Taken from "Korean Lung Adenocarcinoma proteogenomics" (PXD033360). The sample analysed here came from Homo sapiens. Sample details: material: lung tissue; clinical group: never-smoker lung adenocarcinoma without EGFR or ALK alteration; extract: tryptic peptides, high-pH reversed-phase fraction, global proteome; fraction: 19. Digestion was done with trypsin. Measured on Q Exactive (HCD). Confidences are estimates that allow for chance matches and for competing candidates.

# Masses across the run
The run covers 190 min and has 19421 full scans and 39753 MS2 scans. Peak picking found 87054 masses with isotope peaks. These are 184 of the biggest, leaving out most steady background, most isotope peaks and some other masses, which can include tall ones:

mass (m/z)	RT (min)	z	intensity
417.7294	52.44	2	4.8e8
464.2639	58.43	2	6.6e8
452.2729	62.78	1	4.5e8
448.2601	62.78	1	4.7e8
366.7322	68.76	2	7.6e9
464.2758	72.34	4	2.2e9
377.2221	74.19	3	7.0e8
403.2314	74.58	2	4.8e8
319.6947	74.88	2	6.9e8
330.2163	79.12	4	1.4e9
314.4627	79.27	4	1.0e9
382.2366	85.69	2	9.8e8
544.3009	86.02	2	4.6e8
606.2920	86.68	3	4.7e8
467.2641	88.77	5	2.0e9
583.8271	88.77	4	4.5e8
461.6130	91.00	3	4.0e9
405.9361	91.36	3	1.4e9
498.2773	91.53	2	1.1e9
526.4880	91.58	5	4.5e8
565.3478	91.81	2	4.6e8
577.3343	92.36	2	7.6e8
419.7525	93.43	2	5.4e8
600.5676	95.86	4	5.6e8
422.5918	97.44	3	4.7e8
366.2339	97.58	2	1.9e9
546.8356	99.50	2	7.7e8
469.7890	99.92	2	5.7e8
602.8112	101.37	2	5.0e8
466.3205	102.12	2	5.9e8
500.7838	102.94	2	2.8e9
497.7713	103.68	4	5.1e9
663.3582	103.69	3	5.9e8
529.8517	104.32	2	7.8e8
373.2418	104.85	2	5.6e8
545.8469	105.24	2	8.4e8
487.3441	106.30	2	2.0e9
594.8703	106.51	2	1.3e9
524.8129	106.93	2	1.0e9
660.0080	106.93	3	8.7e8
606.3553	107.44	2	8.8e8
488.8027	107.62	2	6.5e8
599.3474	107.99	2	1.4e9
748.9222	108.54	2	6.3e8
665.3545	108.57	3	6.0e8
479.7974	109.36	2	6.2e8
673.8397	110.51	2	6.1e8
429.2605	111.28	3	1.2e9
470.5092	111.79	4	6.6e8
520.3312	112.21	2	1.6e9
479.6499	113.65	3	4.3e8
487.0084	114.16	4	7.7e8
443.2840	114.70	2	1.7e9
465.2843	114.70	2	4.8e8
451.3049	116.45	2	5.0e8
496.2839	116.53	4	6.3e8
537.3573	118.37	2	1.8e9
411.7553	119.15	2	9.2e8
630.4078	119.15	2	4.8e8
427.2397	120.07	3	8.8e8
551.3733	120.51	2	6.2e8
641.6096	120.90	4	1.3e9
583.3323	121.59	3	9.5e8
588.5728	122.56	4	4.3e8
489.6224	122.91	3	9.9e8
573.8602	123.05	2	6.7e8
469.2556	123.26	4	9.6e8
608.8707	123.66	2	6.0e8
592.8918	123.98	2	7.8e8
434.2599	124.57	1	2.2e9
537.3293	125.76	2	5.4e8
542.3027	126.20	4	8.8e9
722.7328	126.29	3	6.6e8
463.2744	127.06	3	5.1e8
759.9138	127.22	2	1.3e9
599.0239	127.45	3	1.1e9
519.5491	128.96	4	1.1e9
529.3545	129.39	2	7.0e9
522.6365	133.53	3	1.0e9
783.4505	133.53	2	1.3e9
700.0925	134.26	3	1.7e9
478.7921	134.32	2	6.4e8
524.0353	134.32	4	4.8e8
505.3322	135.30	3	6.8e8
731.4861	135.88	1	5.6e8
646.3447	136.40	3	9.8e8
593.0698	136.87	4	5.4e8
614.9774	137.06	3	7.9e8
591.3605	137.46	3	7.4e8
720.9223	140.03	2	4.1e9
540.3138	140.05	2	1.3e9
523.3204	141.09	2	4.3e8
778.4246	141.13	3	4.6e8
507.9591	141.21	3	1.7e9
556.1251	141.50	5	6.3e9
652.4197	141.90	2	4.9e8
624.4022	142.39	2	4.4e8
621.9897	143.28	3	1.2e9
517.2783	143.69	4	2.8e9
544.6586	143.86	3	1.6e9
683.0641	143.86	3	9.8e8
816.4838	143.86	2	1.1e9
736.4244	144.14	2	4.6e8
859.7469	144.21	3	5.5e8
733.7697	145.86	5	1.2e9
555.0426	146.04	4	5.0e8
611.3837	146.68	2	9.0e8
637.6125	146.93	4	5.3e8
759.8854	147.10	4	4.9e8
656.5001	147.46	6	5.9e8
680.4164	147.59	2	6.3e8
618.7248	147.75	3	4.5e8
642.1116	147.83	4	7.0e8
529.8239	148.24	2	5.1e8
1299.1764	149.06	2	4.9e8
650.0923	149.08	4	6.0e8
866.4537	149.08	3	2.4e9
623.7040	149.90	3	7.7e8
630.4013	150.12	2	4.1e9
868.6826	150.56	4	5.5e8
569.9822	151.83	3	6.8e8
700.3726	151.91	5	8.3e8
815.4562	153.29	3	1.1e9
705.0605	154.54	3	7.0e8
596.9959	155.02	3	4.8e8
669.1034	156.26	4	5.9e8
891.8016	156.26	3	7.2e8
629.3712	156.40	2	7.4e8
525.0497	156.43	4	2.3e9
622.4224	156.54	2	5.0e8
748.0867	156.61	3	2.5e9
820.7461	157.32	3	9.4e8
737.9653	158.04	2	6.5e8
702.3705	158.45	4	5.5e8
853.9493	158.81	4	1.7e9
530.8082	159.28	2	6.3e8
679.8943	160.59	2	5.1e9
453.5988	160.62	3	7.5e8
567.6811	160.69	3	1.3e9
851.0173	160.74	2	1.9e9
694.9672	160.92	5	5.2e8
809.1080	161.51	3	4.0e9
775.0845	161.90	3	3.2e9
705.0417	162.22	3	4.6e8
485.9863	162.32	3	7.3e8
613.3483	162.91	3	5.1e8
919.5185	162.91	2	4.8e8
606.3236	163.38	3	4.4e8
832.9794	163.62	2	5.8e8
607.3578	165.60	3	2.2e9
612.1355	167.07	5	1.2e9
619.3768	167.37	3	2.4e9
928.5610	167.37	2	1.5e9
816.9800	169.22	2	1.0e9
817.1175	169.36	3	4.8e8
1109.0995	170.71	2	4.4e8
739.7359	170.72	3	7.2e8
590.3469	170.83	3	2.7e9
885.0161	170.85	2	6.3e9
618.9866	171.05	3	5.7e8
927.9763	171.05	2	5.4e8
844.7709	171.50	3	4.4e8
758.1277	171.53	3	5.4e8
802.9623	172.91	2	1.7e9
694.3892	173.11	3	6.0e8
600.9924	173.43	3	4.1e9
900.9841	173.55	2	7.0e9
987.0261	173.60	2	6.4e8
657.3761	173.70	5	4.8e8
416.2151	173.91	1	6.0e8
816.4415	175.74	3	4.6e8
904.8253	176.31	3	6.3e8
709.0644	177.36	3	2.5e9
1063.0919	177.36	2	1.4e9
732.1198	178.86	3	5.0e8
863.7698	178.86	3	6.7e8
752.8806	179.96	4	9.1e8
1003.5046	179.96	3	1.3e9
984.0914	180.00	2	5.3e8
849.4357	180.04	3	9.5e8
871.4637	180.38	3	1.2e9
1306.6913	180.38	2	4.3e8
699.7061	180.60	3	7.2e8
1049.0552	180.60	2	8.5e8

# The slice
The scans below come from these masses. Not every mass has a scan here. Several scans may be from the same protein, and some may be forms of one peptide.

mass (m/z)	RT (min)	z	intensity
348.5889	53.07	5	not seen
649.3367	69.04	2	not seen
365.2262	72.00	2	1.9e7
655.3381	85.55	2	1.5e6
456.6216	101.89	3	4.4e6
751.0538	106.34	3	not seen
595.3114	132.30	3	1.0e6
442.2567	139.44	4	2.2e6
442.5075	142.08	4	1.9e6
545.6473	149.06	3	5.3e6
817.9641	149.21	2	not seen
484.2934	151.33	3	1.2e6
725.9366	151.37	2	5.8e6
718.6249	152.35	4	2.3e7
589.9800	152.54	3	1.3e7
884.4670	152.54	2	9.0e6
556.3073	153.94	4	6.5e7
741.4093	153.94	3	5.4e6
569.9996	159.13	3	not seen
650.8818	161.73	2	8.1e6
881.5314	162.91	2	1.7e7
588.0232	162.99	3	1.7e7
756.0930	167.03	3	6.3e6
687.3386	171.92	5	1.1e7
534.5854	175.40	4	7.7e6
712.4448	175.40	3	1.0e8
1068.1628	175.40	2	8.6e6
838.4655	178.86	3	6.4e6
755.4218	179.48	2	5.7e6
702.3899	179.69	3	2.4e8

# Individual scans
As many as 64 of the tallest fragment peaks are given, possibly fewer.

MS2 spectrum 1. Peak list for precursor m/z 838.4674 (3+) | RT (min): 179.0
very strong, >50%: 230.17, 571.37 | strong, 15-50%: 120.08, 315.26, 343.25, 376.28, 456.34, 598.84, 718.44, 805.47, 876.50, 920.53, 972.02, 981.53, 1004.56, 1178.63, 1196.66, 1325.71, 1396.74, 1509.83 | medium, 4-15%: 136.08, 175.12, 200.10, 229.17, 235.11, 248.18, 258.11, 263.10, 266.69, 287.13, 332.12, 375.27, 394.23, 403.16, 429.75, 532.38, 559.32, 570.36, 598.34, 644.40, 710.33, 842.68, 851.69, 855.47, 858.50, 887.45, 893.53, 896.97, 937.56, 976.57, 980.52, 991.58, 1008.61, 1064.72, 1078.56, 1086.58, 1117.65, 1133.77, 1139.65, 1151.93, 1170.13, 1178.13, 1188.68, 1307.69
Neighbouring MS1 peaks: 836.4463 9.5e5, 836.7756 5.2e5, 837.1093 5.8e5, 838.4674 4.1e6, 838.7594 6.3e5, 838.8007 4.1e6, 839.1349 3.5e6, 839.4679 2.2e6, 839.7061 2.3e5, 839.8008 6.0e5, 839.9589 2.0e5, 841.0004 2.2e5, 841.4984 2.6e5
Likeliest peptide: [TMT6plex]-LIDFSAQIAEGMAYIERK[TMT6plex] (confidence 99%)
Source protein: Tyrosine-protein kinase Lyn (LYN, P07948)
Interpreted peaks: 230.17 whole tag, 571.37 b3, 1396.74 y10, 1004.56 b7, 343.25 b1, 376.28 y1, 805.47 b5, 1509.83 y11, 1196.66 y8, 876.50 b6, 718.44 b4, 315.26 a1, 120.08 imm F, 972.02 y15++, 456.34 b2, 598.84 y8++, 1325.71 y9, 920.53 y5-NH3, 1117.65 b8, 976.57 a7, 136.08 imm Y, 644.40 y3-NH3, 266.69 y2++, 1008.61 y6, 263.10 internal DF, 200.10 internal AQ, 1307.69 y9-H2O, 532.38 y2, 1188.68 b9, 1139.65 y7, 937.56 y5, 858.50 b6-H2O, 991.58 y6-NH3, 235.11 internal FS, 258.11 internal AEG, 287.13 internal SAQ

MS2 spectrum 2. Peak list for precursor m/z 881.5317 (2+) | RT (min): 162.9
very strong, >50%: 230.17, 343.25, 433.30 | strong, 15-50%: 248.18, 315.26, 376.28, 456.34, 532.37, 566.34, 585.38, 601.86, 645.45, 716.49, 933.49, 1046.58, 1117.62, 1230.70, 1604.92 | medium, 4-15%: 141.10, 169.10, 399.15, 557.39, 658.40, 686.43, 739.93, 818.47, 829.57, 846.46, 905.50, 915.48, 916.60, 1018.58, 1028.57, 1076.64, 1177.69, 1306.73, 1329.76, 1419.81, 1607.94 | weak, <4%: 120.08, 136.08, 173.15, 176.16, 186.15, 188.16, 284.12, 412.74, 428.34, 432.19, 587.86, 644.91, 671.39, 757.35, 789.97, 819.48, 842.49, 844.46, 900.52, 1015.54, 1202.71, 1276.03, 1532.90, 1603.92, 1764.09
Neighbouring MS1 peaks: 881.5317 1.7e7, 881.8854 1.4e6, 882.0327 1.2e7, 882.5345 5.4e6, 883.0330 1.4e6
Likeliest peptide: [TMT6plex]-LLETC[Carbamidomethyl]SIALVGK[TMT6plex] (confidence 99%)
Source protein: CTP synthase 1 (CTPS1, P17812)
Interpreted peaks: 230.17 whole tag, 343.25 b1, 433.30 y2, 585.38 b3, 1117.62 b8, 933.49 b6, 315.26 a1, 532.37 y3, 716.49 y5, 456.34 b2, 376.28 y1, 1046.58 b7, 1230.70 b9, 645.45 y4, 1329.76 b10, 846.46 b5, 686.43 b4, 1028.57 b7-H2O, 916.60 y7, 1306.73 y10, 915.48 b6-H2O, 1177.69 y9, 1076.64 y8, 829.57 y6, 1419.81 y11, 1018.58 a7, 818.47 a5, 905.50 a6, 557.39 a3, 1202.71 a9, 428.34 a2, 432.19 internal C[Carbamidomethyl]SIA

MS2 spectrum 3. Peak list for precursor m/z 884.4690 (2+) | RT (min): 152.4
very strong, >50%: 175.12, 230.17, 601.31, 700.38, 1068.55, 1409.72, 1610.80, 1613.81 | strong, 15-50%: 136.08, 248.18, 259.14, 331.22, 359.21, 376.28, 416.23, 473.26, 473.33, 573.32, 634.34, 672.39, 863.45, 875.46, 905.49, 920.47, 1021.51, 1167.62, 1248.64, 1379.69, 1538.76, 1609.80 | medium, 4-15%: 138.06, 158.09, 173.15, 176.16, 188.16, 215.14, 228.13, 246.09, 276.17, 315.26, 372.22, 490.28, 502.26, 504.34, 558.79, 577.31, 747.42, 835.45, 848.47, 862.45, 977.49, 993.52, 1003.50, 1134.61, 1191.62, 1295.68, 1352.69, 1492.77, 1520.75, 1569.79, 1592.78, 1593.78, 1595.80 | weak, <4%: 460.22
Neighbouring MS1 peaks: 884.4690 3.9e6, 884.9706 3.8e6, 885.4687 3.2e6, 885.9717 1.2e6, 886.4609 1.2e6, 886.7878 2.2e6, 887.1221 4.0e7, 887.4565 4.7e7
Likeliest peptide: [TMT6plex]-EGGQVYGTLGGMLTR (confidence 99%)
Source protein: Proteasome subunit beta type-9 (PSMB9, P28065)
Interpreted peaks: 230.17 whole tag, 601.31 b4, 700.38 b5, 1409.72 y14, 175.12 y1, 1068.55 y10, 359.21 b1, 331.22 a1, 863.45 b6, 672.39 a5, 573.32 a4, 905.49 y9, 1248.64 b11, 1021.51 b8, 1167.62 y11, 473.26 b3, 136.08 imm Y, 875.46 parent-H2O++, 634.34 y6, 259.14 y2-NH3, 416.23 b2, 920.47 b7, 1379.69 b12, 1352.69 y13, 1003.50 b8-H2O, 158.09 y1-NH3, 372.22 y3-NH3, 993.52 a8, 747.42 y7, 835.45 a6, 1191.62 b10, 848.47 y8, 228.13 internal QV, 215.14 internal TL, 276.17 y2, 1492.77 b13, 246.09 internal GGM, 1295.68 y12, 577.31 y5, 1134.61 b9

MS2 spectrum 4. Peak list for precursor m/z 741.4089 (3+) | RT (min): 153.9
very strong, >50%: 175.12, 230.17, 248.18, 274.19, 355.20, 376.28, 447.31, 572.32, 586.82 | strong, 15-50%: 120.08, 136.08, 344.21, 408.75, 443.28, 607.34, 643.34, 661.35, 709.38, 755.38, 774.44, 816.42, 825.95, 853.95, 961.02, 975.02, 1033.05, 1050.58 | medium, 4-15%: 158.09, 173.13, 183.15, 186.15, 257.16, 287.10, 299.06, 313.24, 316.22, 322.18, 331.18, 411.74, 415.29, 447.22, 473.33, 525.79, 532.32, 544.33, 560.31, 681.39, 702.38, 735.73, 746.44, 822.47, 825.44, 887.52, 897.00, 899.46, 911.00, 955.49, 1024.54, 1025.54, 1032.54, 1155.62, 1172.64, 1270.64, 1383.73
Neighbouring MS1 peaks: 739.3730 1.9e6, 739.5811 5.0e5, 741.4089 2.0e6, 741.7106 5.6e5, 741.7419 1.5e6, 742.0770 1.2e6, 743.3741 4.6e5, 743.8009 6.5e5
Likeliest peptide: [TMT6plex]-NVEHIIDSLRNEGIEVR (confidence 99%)
Source protein: NAD kinase 2, mitochondrial (NADK2, Q4G0N4)
Interpreted peaks: 274.19 y2, 230.17 whole tag, 572.32 b3, 175.12 y1, 586.82 y10++, 355.20 b4++, 709.38 b4, 344.21 b1, 975.02 b15++, 1050.58 b7, 825.95 y14++, 816.42 y7, 443.28 b2, 853.95 b13++, 158.09 y1-NH3, 1270.64 y11-NH3, 822.47 b5, 257.16 y2-NH3, 415.29 a2, 411.74 b5++, 560.31 b8-H2O++, 825.44 b12++, 1383.73 y12-NH3, 1155.62 y10-NH3, 525.79 b7++, 735.73 parent-NH3+++, 681.39 a4, 1172.64 y10, 955.49 y8-NH3, 316.22 a1, 702.38 y6, 544.33 a3

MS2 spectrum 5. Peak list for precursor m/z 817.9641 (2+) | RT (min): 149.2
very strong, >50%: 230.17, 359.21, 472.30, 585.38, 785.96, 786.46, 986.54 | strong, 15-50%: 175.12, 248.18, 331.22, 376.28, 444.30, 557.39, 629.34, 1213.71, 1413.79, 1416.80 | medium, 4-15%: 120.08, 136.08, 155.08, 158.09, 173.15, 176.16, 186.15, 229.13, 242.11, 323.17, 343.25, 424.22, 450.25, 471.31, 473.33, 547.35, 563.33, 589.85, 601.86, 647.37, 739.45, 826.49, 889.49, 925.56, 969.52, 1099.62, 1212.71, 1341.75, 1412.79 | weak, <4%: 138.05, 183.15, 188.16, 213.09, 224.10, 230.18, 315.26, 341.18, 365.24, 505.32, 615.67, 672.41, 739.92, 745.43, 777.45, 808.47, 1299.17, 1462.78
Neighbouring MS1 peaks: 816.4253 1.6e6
Likeliest peptide: [TMT6plex]-ELLPGSVM[Oxidation]LGFAR (confidence 99%)
Source protein: Interferon-induced 35 kDa protein (IFI35, P80217)
Interpreted peaks: 472.30 b2, 359.21 b1, 786.46 parent-CH4SO++ M+1, 230.17 whole tag, 585.38 b3, 986.54 y10-CH4SO, 785.96 parent-CH4SO++, 175.12 y1, 331.22 a1, 444.30 a2, 1213.71 y12-CH4SO M+1, 557.39 a3, 1212.71 y12-CH4SO, 1099.62 y11-CH4SO, 120.08 imm F, 826.49 b6, 563.33 y5, 925.56 b7, 158.09 y1-NH3, 739.45 b5, 242.11 internal PGS, 229.13 y2-NH3, 889.49 y9-CH4SO, 155.08 internal PG, 450.25 y4, 745.43 y7-CH4SO, 224.10 internal PGS-H2O, 808.47 b6-H2O, 341.18 internal PGSV

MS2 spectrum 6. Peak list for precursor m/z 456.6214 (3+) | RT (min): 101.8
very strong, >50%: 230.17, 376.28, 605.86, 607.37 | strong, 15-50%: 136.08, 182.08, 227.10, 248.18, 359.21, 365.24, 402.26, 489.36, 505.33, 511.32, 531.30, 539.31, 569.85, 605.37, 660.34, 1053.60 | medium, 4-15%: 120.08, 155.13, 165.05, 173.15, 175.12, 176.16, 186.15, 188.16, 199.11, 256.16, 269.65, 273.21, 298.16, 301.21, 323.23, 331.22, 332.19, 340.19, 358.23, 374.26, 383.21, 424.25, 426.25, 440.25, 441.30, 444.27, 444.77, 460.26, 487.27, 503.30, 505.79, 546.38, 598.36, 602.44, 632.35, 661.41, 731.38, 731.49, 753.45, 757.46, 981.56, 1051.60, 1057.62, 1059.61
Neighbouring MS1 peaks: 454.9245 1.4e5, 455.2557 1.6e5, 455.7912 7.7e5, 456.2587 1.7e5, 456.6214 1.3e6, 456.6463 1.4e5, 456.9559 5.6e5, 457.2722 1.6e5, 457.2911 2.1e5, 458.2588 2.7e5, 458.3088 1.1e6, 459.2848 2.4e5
Likeliest peptide: [TMT6plex]-GHARDLLK[TMT6plex] (confidence 60%)
Source protein: Cytoplasmic tRNA 2-thiolation protein 1 (CTU1, Q7Z7A3), if the peptide is right
Interpreted peaks: 230.17 whole tag, 376.28 y1, 489.36 y2, 602.44 y3, 424.25 b2, 440.25 b6++

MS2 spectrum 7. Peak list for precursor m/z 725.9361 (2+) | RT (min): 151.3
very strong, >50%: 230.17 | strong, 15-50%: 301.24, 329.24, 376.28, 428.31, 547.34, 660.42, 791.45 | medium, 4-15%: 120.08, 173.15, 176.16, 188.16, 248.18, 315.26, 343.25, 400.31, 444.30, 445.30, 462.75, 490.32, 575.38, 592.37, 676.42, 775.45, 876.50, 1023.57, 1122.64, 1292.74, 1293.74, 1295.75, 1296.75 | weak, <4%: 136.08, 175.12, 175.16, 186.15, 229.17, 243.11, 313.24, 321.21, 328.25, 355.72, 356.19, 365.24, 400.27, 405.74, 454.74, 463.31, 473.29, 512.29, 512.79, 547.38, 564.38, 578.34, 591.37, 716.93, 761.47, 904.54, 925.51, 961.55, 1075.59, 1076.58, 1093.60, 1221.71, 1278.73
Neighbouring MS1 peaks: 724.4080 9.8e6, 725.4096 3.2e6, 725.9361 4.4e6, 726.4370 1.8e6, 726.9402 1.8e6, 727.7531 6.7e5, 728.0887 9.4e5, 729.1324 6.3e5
Likeliest peptide: [TMT6plex]-VVFTDLGNK[TMT6plex] (confidence 99%)
Source protein: Dedicator of cytokinesis protein 2 (DOCK2, Q92608)
Interpreted peaks: 230.17 whole tag, 329.24 b1, 428.31 b2, 660.42 y4, 791.45 b5, 301.24 a1, 376.28 y1, 547.34 y3, 1023.57 y7, 1122.64 y8, 575.38 b3, 876.50 y6, 775.45 y5, 120.08 imm F, 490.32 y2, 400.31 a2, 676.42 b4, 904.54 b6, 547.38 a3, 716.93 parent-H2O++, 961.55 b7, 473.29 y2-NH3, 1075.59 b8, 512.29 y7++

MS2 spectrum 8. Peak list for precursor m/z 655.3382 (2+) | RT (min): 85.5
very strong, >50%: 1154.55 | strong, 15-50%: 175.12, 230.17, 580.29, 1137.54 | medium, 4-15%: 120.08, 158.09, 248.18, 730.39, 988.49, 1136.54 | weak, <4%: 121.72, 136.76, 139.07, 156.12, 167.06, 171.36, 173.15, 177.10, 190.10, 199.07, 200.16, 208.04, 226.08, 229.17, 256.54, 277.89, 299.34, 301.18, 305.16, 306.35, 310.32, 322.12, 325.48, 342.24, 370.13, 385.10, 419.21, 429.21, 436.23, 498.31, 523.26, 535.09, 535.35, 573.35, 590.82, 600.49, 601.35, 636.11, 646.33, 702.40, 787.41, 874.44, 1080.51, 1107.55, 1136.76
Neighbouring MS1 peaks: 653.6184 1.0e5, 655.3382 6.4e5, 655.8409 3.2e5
Likeliest peptide: [Acetyl]-SNK[TMT6plex]EGSGGFR (confidence 99%)
Source protein: Translin-associated protein X (TSNAX, Q99598)
Interpreted peaks: 230.17 whole tag, 580.29 y6, 175.12 y1, 120.08 imm F, 988.49 b8, 730.39 b4, 158.09 y1-NH3, 601.35 b3, 646.33 parent-H2O++, 702.40 a4, 305.16 y2-NH3, 590.82 y9++, 226.08 b2-H2O, 874.44 b6, 419.21 y4-NH3, 787.41 b5, 436.23 y4, 573.35 a3, 523.26 y5, 429.21 b6-NH3++

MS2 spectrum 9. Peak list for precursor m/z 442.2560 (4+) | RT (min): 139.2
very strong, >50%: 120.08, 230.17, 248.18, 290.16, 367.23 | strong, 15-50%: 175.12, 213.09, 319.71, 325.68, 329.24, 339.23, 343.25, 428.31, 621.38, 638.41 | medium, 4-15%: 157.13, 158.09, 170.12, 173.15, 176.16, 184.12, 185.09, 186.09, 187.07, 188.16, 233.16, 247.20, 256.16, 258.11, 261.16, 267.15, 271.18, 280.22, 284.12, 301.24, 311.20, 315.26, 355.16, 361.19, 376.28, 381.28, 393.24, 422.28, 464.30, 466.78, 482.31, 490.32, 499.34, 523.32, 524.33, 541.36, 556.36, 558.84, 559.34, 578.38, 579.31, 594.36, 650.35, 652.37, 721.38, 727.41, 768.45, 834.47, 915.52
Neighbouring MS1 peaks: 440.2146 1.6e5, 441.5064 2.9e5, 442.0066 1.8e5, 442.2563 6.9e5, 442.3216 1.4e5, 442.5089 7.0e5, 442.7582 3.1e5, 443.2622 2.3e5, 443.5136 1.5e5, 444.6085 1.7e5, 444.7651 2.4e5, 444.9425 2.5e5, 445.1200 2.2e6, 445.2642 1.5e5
Likeliest peptide: [TMT6plex]-HPDAALFFPPLRR (confidence 99%)
Source protein: Matrix metalloproteinase-28 (MMP28, Q9H239)
Interpreted peaks: 230.17 whole tag, 367.23 b1, 290.16 b3++, 120.08 imm F, 319.71 y5++, 175.12 y1, 339.23 a1, 213.09 internal PD, 638.41 y5, 621.38 y5-NH3, 325.68 b4++, 541.36 y4, 721.38 b5, 464.30 internal PPLR, 361.19 b5++, 524.33 y4-NH3, 258.11 internal DAA, 594.36 y10++, 559.34 y9++ M+1, 393.24 y6++, 233.16 internal LF-CO, 284.12 internal PDA, 466.78 y7++, 650.35 b4, 311.20 y5-NH3++, 579.31 b3, 558.84 y9++, 187.07 internal DA, 185.09 internal PD-CO, 523.32 y8++, 184.12 b1++, 768.45 y6-NH3, 271.18 y4++, 915.52 y7-NH3, 355.16 internal PDAA, 256.16 internal AAL, 261.16 internal LF, 158.09 y1-NH3, 834.47 b6

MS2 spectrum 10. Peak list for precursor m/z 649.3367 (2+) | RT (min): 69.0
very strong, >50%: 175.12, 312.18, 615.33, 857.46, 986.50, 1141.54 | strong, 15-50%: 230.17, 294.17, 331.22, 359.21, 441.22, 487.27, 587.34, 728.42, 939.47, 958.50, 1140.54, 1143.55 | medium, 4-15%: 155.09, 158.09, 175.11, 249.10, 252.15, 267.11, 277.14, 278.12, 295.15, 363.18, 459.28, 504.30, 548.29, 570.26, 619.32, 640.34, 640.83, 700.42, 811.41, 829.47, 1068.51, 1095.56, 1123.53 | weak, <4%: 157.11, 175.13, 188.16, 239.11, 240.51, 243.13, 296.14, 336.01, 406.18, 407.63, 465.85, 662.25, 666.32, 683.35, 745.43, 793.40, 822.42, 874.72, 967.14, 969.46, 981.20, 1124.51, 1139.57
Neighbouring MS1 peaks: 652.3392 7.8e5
Likeliest peptide: [TMT6plex]-EQQIEEHR (confidence 99%)
Source protein: Drebrin (DBN1, Q16643)
Interpreted peaks: 175.12 y1, 312.18 y2, 857.46 b5, 986.50 b6, 615.33 b3, 230.17 whole tag, 359.21 b1, 728.42 b4, 487.27 b2, 958.50 a6, 331.22 a1, 939.47 y7, 587.34 a3, 441.22 y3, 294.17 y2-H2O, 158.09 y1-NH3, 295.15 y2-NH3, 640.83 parent-NH3++, 700.42 a4, 249.10 internal EH-H2O, 829.47 a5, 570.26 y4, 811.41 y6, 459.28 a2, 267.11 internal EH, 640.34 parent-H2O++, 793.40 y6-H2O, 239.11 internal EH-CO, 683.35 y5, 157.11 y1-H2O, 666.32 y5-NH3, 243.13 internal IE

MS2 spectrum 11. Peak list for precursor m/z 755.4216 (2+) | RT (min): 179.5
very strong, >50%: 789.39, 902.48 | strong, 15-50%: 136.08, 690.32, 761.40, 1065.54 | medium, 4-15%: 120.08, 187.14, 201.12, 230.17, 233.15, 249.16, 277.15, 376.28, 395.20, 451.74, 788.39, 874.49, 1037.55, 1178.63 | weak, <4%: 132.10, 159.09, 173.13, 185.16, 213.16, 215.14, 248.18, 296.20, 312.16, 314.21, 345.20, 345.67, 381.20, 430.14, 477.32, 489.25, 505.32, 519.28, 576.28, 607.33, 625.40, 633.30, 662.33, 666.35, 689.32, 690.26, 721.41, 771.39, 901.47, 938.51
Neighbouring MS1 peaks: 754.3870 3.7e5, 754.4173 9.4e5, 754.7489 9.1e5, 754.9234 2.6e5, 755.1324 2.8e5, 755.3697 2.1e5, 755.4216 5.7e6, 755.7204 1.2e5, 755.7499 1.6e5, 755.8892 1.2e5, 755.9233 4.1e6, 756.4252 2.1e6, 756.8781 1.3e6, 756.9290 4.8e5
Likeliest peptide: [TMT6plex]-DGSSGGVIYLVTI (confidence 99%)
Source protein: Proteasome subunit beta type-9 (PSMB9, P28065)
Interpreted peaks: 789.39 b7, 902.48 b8, 136.08 imm Y, 690.32 b6, 1065.54 b9, 761.40 a7, 233.15 y2, 230.17 whole tag, 249.16 internal IY-CO, 277.15 internal IY, 201.12 internal VT, 1037.55 a9, 1178.63 b10, 874.49 a8, 185.16 internal VI-CO, 314.21 y3-H2O, 576.28 b4, 173.13 internal VT-CO, 345.20 b1, 215.14 y2-H2O, 662.33 a6, 132.10 y1, 489.25 b3, 213.16 internal VI, 633.30 b5, 771.39 b7-H2O

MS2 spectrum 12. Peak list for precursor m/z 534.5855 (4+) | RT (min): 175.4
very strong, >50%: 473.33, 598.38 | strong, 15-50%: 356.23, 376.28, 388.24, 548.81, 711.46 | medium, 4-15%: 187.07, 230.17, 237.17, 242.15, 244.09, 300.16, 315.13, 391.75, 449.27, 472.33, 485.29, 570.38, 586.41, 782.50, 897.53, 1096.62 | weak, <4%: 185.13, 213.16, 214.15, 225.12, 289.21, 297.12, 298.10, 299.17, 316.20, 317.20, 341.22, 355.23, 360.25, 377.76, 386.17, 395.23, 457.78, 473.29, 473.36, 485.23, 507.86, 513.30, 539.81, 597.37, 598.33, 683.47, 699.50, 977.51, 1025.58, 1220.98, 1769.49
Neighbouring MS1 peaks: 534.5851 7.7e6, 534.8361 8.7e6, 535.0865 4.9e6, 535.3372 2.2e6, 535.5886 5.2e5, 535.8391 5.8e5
Likeliest peptide: [TMT6plex]-SAPLIADQAVLQLLPK[TMT6plex] (confidence 99%)
Source protein: Neutral cholesterol ester hydrolase 1 (NCEH1, Q6PIU2)
Interpreted peaks: 473.33 y2, 598.38 b4, 711.46 b5, 376.28 y1, 388.24 b2, 230.17 whole tag, 315.13 internal ADQ, 570.38 a4, 242.15 internal LQ, 782.50 b6, 237.17 y2++, 244.09 internal DQ, 485.29 b3, 586.41 y3, 1096.62 b9, 897.53 b7, 300.16 internal IAD, 187.07 internal AD, 317.20 b1, 683.47 a5, 699.50 y4, 386.17 internal ADQA, 355.23 internal LQL, 360.25 a2, 1025.58 b8, 185.13 internal IA, 299.17 internal QAV, 289.21 a1, 214.15 internal LQ-CO, 213.16 internal VL, 341.22 internal VLQ

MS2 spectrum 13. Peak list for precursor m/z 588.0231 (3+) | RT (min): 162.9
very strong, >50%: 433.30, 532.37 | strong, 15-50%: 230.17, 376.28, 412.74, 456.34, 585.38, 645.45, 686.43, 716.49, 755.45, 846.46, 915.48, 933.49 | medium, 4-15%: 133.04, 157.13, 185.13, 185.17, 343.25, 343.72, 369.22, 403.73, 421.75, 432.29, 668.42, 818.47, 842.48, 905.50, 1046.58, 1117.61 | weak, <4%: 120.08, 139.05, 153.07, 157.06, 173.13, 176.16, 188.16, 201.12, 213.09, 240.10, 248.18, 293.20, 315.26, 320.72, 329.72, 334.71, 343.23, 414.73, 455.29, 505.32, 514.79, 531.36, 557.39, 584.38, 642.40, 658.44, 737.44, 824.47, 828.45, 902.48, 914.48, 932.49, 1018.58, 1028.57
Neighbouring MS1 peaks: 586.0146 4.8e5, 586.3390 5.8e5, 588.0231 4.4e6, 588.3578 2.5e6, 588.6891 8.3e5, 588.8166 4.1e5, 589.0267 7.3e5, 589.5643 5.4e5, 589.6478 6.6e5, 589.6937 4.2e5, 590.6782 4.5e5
The same neutral mass as scan 2, at another charge and at about the same time. The peaks in common include scan 2's b6, b7, b8, y1, y2, y3, y4 and y5.
Likeliest peptide: [TMT6plex]-LLETC[Carbamidomethyl]SIALVGK[TMT6plex] (confidence 99%)
Source protein: CTP synthase 1 (CTPS1, P17812)
Interpreted peaks: 433.30 y2, 532.37 y3, 585.38 b3, 915.48 b6-H2O, 933.49 b6, 230.17 whole tag, 645.45 y4, 456.34 b2, 686.43 b4, 376.28 y1, 716.49 y5, 846.46 b5, 1117.61 b8, 343.25 b1, 1046.58 b7, 668.42 b4-H2O, 905.50 a6, 818.47 a5, 185.13 internal IA, 133.04 imm C(cam), 157.13 internal IA-CO, 1028.57 b7-H2O, 315.26 a1, 173.13 internal SI-CO, 557.39 a3, 1018.58 a7, 201.12 internal SI, 828.45 b5-H2O, 658.44 a4

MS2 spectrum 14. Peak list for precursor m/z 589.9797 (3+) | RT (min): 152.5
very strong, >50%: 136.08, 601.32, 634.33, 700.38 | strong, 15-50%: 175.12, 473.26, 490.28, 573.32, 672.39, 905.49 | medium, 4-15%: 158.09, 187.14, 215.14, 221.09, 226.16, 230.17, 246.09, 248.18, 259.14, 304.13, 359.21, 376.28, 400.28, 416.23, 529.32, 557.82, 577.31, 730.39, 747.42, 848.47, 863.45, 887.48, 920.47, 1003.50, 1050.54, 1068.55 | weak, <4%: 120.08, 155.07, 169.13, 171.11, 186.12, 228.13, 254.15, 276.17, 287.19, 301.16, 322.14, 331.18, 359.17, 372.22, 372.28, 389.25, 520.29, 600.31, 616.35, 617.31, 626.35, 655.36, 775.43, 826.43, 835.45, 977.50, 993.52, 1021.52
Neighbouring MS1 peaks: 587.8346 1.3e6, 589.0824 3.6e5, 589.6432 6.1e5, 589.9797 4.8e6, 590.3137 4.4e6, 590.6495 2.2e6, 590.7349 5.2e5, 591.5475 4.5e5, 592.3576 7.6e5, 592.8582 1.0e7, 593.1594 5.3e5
The same neutral mass as scan 3, at another charge and at about the same time. Shared peaks include that scan's y1, y2, y5, y6, y7, y8, y9 and y10.
Likeliest peptide: [TMT6plex]-EGGQVYGTLGGMLTR (confidence 99%)
Source protein: Proteasome subunit beta type-9 (PSMB9, P28065)
Interpreted peaks: 601.32 b4, 634.33 y6, 136.08 imm Y, 700.38 b5, 573.32 a4, 905.49 y9, 473.26 b3, 672.39 a5, 175.12 y1, 577.31 y5, 747.42 y7, 230.17 whole tag, 1003.50 b8-H2O, 730.39 y7-NH3, 1068.55 y10, 920.47 b7, 304.13 internal YGT-H2O, 259.14 y2-NH3, 887.48 y9-H2O, 246.09 internal GGM, 359.21 b1, 848.47 y8, 215.14 internal TL, 416.23 b2, 863.45 b6, 1050.54 y10-H2O, 187.14 internal TL-CO, 158.09 y1-NH3, 221.09 internal YG, 1021.52 b8, 389.25 y3, 276.17 y2, 186.12 y3-H2O++, 372.22 y3-NH3, 228.13 internal QV, 835.45 a6, 617.31 y6-NH3, 520.29 y4, 359.17 internal LGGM, 993.52 a8, 322.14 internal YGT, 171.11 internal LG

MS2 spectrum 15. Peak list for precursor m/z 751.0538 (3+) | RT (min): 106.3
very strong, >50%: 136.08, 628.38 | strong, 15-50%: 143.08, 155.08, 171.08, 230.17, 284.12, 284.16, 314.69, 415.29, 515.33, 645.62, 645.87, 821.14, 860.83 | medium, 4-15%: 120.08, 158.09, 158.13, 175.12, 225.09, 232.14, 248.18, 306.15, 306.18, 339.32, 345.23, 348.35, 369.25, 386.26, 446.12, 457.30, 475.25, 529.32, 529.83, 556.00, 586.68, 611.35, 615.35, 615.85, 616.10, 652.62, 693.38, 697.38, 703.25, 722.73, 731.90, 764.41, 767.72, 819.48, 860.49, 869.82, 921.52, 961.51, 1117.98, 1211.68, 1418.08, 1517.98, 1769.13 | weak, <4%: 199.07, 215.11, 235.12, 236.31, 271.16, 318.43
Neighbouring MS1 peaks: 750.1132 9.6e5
Likeliest peptide: unidentified

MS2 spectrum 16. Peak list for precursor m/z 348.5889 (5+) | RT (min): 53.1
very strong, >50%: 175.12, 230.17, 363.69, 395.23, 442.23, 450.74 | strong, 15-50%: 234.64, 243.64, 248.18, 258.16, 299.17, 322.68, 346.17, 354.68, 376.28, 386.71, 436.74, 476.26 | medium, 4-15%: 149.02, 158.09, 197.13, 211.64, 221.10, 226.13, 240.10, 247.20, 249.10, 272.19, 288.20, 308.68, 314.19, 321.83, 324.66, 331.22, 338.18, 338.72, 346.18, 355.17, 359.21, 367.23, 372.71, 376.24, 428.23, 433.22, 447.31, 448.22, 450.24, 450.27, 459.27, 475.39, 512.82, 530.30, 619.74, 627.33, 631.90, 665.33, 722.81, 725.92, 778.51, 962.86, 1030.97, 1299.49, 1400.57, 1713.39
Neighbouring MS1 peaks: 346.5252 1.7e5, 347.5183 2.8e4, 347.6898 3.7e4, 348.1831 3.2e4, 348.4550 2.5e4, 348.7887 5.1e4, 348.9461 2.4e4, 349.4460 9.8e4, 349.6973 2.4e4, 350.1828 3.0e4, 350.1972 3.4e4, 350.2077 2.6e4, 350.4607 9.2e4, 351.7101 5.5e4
Likeliest peptide: [TMT6plex]-EREQQIEEHRR (confidence 99%)
Source protein: Drebrin (DBN1, Q16643)
Interpreted peaks: 442.23 b5-NH3++, 175.12 y1, 230.17 whole tag, 363.69 y5++, 450.74 b5++, 386.71 b4++, 234.64 y3++, 354.68 y5-H2O++, 322.68 b3++, 299.17 y4++, 258.16 b2++, 314.19 y2-NH3, 226.13 y3-NH3++, 450.27 y3-H2O, 158.09 y1-NH3, 331.22 y2, 359.21 b1, 627.33 b3-NH3, 355.17 y5-NH3++

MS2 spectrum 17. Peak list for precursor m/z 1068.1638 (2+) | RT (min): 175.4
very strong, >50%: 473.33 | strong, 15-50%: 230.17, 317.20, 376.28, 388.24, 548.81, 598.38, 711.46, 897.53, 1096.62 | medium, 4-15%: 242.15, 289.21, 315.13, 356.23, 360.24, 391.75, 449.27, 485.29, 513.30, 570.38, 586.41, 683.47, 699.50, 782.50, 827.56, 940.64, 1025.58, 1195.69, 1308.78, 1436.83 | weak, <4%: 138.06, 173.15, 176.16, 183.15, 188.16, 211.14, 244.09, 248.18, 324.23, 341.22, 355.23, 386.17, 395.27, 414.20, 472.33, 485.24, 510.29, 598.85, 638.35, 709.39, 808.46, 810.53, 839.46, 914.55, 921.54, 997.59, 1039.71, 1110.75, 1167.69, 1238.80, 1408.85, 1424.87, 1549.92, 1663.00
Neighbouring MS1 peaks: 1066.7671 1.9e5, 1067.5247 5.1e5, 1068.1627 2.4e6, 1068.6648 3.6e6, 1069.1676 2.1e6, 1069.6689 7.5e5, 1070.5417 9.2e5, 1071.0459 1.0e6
The same neutral mass as scan 12, in a different charge state and at about the same time. Recurring here: scan 12's b6, b7, b8, b9, y1, y2, y3 and y4.
Likeliest peptide: [TMT6plex]-SAPLIADQAVLQLLPK[TMT6plex] (confidence 99%)
Source protein: Neutral cholesterol ester hydrolase 1 (NCEH1, Q6PIU2)
Interpreted peaks: 473.33 y2, 230.17 whole tag, 388.24 b2, 598.38 b4, 711.46 b5, 897.53 b7, 317.20 b1, 1096.62 b9, 376.28 y1, 360.24 a2, 586.41 y3, 1195.69 b10, 782.50 b6, 1025.58 b8, 570.38 a4, 1308.78 b11, 315.13 internal ADQ, 242.15 internal LQ, 683.47 a5, 699.50 y4, 289.21 a1, 1436.83 b12, 940.64 y6, 485.29 b3, 827.56 y5, 355.23 internal LQL, 211.14 internal PL, 244.09 internal DQ, 1549.92 b13, 386.17 internal ADQA, 341.22 internal VLQ, 1663.00 b14, 183.15 internal PL-CO, 810.53 y5-NH3, 395.27 internal APLI, 1424.87 y11, 1039.71 y7, 638.35 internal PLIADQ, 1167.69 a10, 997.59 a8, 1238.80 y9, 1408.85 a12, 510.29 internal PLIAD, 324.23 internal PLI, 414.20 internal DQAV, 1110.75 y8

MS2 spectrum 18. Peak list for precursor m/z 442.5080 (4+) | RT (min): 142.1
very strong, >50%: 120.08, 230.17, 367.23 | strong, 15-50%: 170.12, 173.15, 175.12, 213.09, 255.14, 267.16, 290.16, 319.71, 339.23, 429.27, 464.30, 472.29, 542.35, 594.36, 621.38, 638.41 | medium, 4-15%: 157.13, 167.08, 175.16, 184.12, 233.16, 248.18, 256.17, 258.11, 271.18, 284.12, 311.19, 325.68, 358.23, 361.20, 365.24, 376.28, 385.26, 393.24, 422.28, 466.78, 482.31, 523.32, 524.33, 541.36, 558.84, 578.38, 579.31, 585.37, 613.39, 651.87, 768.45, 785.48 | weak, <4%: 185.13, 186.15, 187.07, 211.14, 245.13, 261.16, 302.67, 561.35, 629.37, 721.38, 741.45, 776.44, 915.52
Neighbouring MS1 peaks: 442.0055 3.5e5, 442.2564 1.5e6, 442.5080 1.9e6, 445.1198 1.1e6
Likeliest peptide: [TMT6plex]-HPDAALFFPPLRR as its M+1 isotope (confidence 99%)
Source protein: Matrix metalloproteinase-28 (MMP28, Q9H239)
Interpreted peaks: 367.23 b1, 230.17 whole tag, 120.08 imm F, 175.12 y1, 339.23 a1, 213.09 internal PD, 290.16 b3++, 319.71 y5++, 638.41 y5, 621.38 y5-NH3, 464.30 internal PPLR, 594.36 y10++, 256.17 internal AAL, 541.36 y4, 524.33 y4-NH3, 361.20 b5++, 258.11 internal DAA, 184.12 b1++, 768.45 y6-NH3, 311.19 y5-NH3++, 523.32 y8++, 271.18 y4++, 466.78 y7++, 157.13 internal AL-CO, 284.12 internal PDA, 785.48 y6, 651.87 y11++, 325.68 b4++, 558.84 y9++, 233.16 internal LF-CO, 393.24 y6++, 579.31 b3, 211.14 internal PL, 721.38 b5, 187.07 internal DA, 915.52 y7-NH3, 245.13 internal FP, 185.13 internal AL, 261.16 internal LF

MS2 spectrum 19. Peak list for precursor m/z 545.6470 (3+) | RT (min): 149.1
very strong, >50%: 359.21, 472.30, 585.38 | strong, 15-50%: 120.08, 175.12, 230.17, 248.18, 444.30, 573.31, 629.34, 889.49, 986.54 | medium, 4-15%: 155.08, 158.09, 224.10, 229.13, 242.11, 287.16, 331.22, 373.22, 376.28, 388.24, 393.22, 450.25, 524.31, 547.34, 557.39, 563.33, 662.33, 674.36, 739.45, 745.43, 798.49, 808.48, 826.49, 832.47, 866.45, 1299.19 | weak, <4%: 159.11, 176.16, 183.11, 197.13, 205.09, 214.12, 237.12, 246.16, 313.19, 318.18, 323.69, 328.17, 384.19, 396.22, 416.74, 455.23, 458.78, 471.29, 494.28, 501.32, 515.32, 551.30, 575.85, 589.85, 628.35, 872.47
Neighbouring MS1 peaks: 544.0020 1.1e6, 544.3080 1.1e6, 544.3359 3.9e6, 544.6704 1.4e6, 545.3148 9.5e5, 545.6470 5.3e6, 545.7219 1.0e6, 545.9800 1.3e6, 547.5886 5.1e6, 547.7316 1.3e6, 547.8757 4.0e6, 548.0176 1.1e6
The same neutral mass as scan 5, at another charge and at about the same time. Shared peaks include scan 5's b1, b2, b3, b5, b6, y1, y4 and y5.
Likeliest peptide: [TMT6plex]-ELLPGSVM[Oxidation]LGFAR (confidence 90%)
Source protein: Interferon-induced 35 kDa protein (IFI35, P80217)
Interpreted peaks: 472.30 b2, 585.38 b3, 359.21 b1, 573.31 y11-H2O++, 230.17 whole tag, 986.54 y10-CH4SO, 889.49 y9-CH4SO, 444.30 a2, 175.12 y1, 120.08 imm F, 450.25 y4, 739.45 b5, 331.22 a1, 557.39 a3, 826.49 b6, 832.47 y8-CH4SO, 563.33 y5, 242.11 internal PGS, 155.08 internal PG, 745.43 y7-CH4SO, 224.10 internal PGS-H2O, 808.48 b6-H2O, 158.09 y1-NH3, 798.49 a6, 393.22 y3, 524.31 parent-CH4SO+++, 229.13 y2-NH3, 246.16 y2, 318.18 internal LGF

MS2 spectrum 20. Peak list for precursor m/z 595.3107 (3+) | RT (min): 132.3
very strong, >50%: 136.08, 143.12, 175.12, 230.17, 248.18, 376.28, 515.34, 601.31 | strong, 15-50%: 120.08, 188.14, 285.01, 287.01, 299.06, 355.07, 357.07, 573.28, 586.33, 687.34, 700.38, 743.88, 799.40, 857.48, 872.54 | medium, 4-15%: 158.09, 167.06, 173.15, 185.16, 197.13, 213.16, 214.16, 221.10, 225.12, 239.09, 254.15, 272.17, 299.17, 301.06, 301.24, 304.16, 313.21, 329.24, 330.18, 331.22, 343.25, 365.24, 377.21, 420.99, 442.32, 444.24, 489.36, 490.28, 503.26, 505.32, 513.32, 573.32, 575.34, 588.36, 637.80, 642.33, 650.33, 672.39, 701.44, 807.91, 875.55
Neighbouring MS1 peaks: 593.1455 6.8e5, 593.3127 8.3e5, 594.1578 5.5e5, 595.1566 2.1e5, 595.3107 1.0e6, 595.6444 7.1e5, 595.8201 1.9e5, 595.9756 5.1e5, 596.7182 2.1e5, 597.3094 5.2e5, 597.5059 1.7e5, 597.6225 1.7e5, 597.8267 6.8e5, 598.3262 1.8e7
Against scan 3, this peptide measures about 15.99 Da heavier. Shared peaks include that scan's b4, b5 and y1. Moved by the same mass: scan 3's y6 to 650.33.
Likeliest peptide: [TMT6plex]-EGGQVYGTLGGM[Oxidation]LTR (confidence 90%)
Source protein: Proteasome subunit beta type-9 (PSMB9, P28065)
Interpreted peaks: 230.17 whole tag, 601.31 b4, 136.08 imm Y, 175.12 y1, 586.33 y6-CH4SO, 700.38 b5, 857.48 y9-CH4SO, 573.32 a4, 331.22 a1, 650.33 y6, 672.39 a5, 158.09 y1-NH3

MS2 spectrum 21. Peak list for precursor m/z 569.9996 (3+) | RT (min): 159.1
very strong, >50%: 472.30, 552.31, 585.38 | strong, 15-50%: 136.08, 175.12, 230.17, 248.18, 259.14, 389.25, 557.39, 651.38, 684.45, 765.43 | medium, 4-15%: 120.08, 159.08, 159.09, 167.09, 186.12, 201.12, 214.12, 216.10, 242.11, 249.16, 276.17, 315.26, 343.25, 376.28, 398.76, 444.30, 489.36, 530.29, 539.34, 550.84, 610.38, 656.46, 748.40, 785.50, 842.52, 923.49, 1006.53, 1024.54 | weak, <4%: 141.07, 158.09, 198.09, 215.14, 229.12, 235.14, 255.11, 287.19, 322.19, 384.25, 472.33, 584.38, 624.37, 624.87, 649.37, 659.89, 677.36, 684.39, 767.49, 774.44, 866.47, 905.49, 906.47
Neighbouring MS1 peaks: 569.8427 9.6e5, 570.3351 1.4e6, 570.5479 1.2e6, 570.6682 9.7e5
Likeliest peptide: [TMT6plex]-LELVTGTNVYITR (confidence 99%)
Source protein: Nucleus accumbens-associated protein 1 (NACC1, Q96RE7)
Interpreted peaks: 585.38 b3, 472.30 b2, 552.31 y4, 684.45 b4, 230.17 whole tag, 651.38 y5, 175.12 y1, 557.39 a3, 136.08 imm Y, 765.43 y6, 259.14 y2-NH3, 389.25 y3, 343.25 b1, 276.17 y2, 444.30 a2, 785.50 b5, 923.49 y8, 1024.54 y9, 315.26 a1, 748.40 y6-NH3, 186.12 y3-H2O++, 214.12 internal NV, 201.12 internal VT, 216.10 internal TN, 842.52 b6, 159.08 internal TG, 656.46 a4, 1006.53 y9-H2O, 158.09 y1-NH3, 866.47 y7, 905.49 y8-H2O, 141.07 internal TG-H2O, 215.14 internal IT, 198.09 internal TN-H2O, 906.47 y8-NH3, 767.49 b5-H2O

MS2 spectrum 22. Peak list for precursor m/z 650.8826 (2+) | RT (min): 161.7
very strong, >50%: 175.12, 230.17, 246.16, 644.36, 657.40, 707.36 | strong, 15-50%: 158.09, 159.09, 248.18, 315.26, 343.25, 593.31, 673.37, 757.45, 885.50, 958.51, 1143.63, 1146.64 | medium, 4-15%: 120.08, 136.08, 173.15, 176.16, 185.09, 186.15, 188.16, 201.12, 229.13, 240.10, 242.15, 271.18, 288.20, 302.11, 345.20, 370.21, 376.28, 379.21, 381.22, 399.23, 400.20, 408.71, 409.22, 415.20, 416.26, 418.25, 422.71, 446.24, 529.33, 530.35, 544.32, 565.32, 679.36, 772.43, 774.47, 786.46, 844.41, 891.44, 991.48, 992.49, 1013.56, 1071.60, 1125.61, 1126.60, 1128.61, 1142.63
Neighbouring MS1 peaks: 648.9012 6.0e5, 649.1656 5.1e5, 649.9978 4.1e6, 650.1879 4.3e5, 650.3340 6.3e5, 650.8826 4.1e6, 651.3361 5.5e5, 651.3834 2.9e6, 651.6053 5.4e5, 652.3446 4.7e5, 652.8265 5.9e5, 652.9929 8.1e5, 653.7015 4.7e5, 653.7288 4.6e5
Likeliest peptide: [TMT6plex]-LWDLQQLR (confidence 99%)
Source protein: Interferon-induced 35 kDa protein (IFI35, P80217)
Interpreted peaks: 230.17 whole tag, 644.36 b3, 657.40 y5, 175.12 y1, 343.25 b1, 757.45 b4, 958.51 y7, 885.50 b5, 315.26 a1, 159.09 imm W, 158.09 y1-NH3, 1013.56 b6, 772.43 y6, 415.20 internal WDL, 529.33 b2, 544.32 y4, 370.21 internal LQQ, 288.20 y2, 271.18 y2-NH3, 399.23 y3-NH3, 416.26 y3

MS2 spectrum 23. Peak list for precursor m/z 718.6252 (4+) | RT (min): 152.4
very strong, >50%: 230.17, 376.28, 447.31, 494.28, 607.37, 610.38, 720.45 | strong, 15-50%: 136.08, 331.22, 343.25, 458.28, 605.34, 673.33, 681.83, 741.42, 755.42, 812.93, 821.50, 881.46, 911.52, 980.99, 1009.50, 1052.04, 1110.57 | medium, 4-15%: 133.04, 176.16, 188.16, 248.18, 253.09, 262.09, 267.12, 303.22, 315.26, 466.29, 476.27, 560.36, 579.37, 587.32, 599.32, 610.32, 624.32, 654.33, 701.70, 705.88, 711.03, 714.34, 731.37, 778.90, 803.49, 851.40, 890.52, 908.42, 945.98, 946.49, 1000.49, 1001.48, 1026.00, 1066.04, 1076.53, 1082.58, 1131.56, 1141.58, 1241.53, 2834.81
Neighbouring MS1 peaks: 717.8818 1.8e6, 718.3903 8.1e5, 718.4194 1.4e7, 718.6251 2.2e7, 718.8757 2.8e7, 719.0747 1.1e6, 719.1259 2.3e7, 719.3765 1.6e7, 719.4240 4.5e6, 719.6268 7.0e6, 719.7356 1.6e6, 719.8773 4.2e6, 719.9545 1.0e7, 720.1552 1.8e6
Likeliest peptide: [TMT6plex]-TYILTC[Carbamidomethyl]EHDVLRDDGIMYAK[TMT6plex] (confidence 99%)
Source protein: Neutral cholesterol ester hydrolase 1 (NCEH1, Q6PIU2)
Interpreted peaks: 447.31 y2, 607.37 b3, 610.38 y3, 494.28 b2, 230.17 whole tag, 376.28 y1, 720.45 b4, 741.42 y4, 136.08 imm Y, 812.93 y12++, 1009.50 b15++, 821.50 b5, 681.83 b9++, 755.42 y11++, 331.22 b1, 911.52 y6, 881.46 y13++, 1110.57 b7, 673.33 b15+++, 980.99 b14++, 579.37 a3, 654.33 b14+++, 803.49 b5-H2O, 133.04 imm C(cam), 1026.00 y15++, 946.49 y14++ M+1, 466.29 a2, 1066.04 b16++, 253.09 internal HD, 945.98 y14++, 731.37 b10++, 476.27 b2-H2O, 705.88 y10++, 778.90 b11-H2O++, 1131.56 b17++, 303.22 a1, 624.32 b8++, 1082.58 a7, 711.03 b16+++, 1076.53 y16++, 262.09 internal TC[Carbamidomethyl], 1141.58 y8, 1000.49 b15-H2O++

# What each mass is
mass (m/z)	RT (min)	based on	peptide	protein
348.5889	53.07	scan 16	[TMT6plex]-EREQQIEEHRR	DBN1
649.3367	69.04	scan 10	[TMT6plex]-EQQIEEHR	DBN1
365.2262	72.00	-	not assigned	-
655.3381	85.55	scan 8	[Acetyl]-SNK[TMT6plex]EGSGGFR	TSNAX
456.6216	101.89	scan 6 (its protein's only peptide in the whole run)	[TMT6plex]-GHARDLLK[TMT6plex] (uncertain)	CTU1, if the peptide is right (rests on one peptide)
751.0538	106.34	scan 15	not assigned	-
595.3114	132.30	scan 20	[TMT6plex]-EGGQVYGTLGGM[Oxidation]LTR	PSMB9
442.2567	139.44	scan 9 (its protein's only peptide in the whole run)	[TMT6plex]-HPDAALFFPPLRR	MMP28 (rests on one peptide)
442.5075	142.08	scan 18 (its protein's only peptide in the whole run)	[TMT6plex]-HPDAALFFPPLRR as its M+1 isotope	MMP28 (rests on one peptide)
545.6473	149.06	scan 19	[TMT6plex]-ELLPGSVM[Oxidation]LGFAR	IFI35
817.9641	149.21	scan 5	[TMT6plex]-ELLPGSVM[Oxidation]LGFAR	IFI35
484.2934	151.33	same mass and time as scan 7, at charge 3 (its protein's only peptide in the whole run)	[TMT6plex]-VVFTDLGNK[TMT6plex]	DOCK2 (rests on one peptide)
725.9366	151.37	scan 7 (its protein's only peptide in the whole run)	[TMT6plex]-VVFTDLGNK[TMT6plex]	DOCK2 (rests on one peptide)
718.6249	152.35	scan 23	[TMT6plex]-TYILTC[Carbamidomethyl]EHDVLRDDGIMYAK[TMT6plex]	NCEH1
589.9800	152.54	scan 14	[TMT6plex]-EGGQVYGTLGGMLTR	PSMB9
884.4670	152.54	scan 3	[TMT6plex]-EGGQVYGTLGGMLTR	PSMB9
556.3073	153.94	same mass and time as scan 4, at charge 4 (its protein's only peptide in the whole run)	[TMT6plex]-NVEHIIDSLRNEGIEVR	NADK2 (rests on one peptide)
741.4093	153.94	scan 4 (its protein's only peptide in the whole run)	[TMT6plex]-NVEHIIDSLRNEGIEVR	NADK2 (rests on one peptide)
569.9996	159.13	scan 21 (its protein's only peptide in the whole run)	[TMT6plex]-LELVTGTNVYITR	NACC1 (rests on one peptide)
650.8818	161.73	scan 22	[TMT6plex]-LWDLQQLR	IFI35
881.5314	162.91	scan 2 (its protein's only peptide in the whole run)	[TMT6plex]-LLETC[Carbamidomethyl]SIALVGK[TMT6plex]	CTPS1 (rests on one peptide)
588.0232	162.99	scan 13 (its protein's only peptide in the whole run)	[TMT6plex]-LLETC[Carbamidomethyl]SIALVGK[TMT6plex]	CTPS1 (rests on one peptide)
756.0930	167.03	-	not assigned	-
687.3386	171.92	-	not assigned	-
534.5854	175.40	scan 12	[TMT6plex]-SAPLIADQAVLQLLPK[TMT6plex]	NCEH1
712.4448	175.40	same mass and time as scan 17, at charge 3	[TMT6plex]-SAPLIADQAVLQLLPK[TMT6plex]	NCEH1
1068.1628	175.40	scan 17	[TMT6plex]-SAPLIADQAVLQLLPK[TMT6plex]	NCEH1
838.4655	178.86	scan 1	[TMT6plex]-LIDFSAQIAEGMAYIERK[TMT6plex]	LYN
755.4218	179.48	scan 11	[TMT6plex]-DGSSGGVIYLVTI	PSMB9
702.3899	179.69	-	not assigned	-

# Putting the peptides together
- Scans 3, 11, 14 and 20: 2 peptides of Proteasome subunit beta type-9 (PSMB9, P28065). These scans cover residues 127-141 and 186-198 of its 219 residues.
- Scans 5, 19 and 22: 2 peptides of Interferon-induced 35 kDa protein (IFI35, P80217). These scans cover residues 23-30 and 173-185 of its 286 residues.
- Scans 10 and 16: 2 peptides of Drebrin (DBN1, Q16643). These scans cover residues 227-237 of its 649 residues.
- Scans 12, 17 and 23: 2 peptides of Neutral cholesterol ester hydrolase 1 (NCEH1, Q6PIU2). These scans cover residues 324-359 of its 408 residues.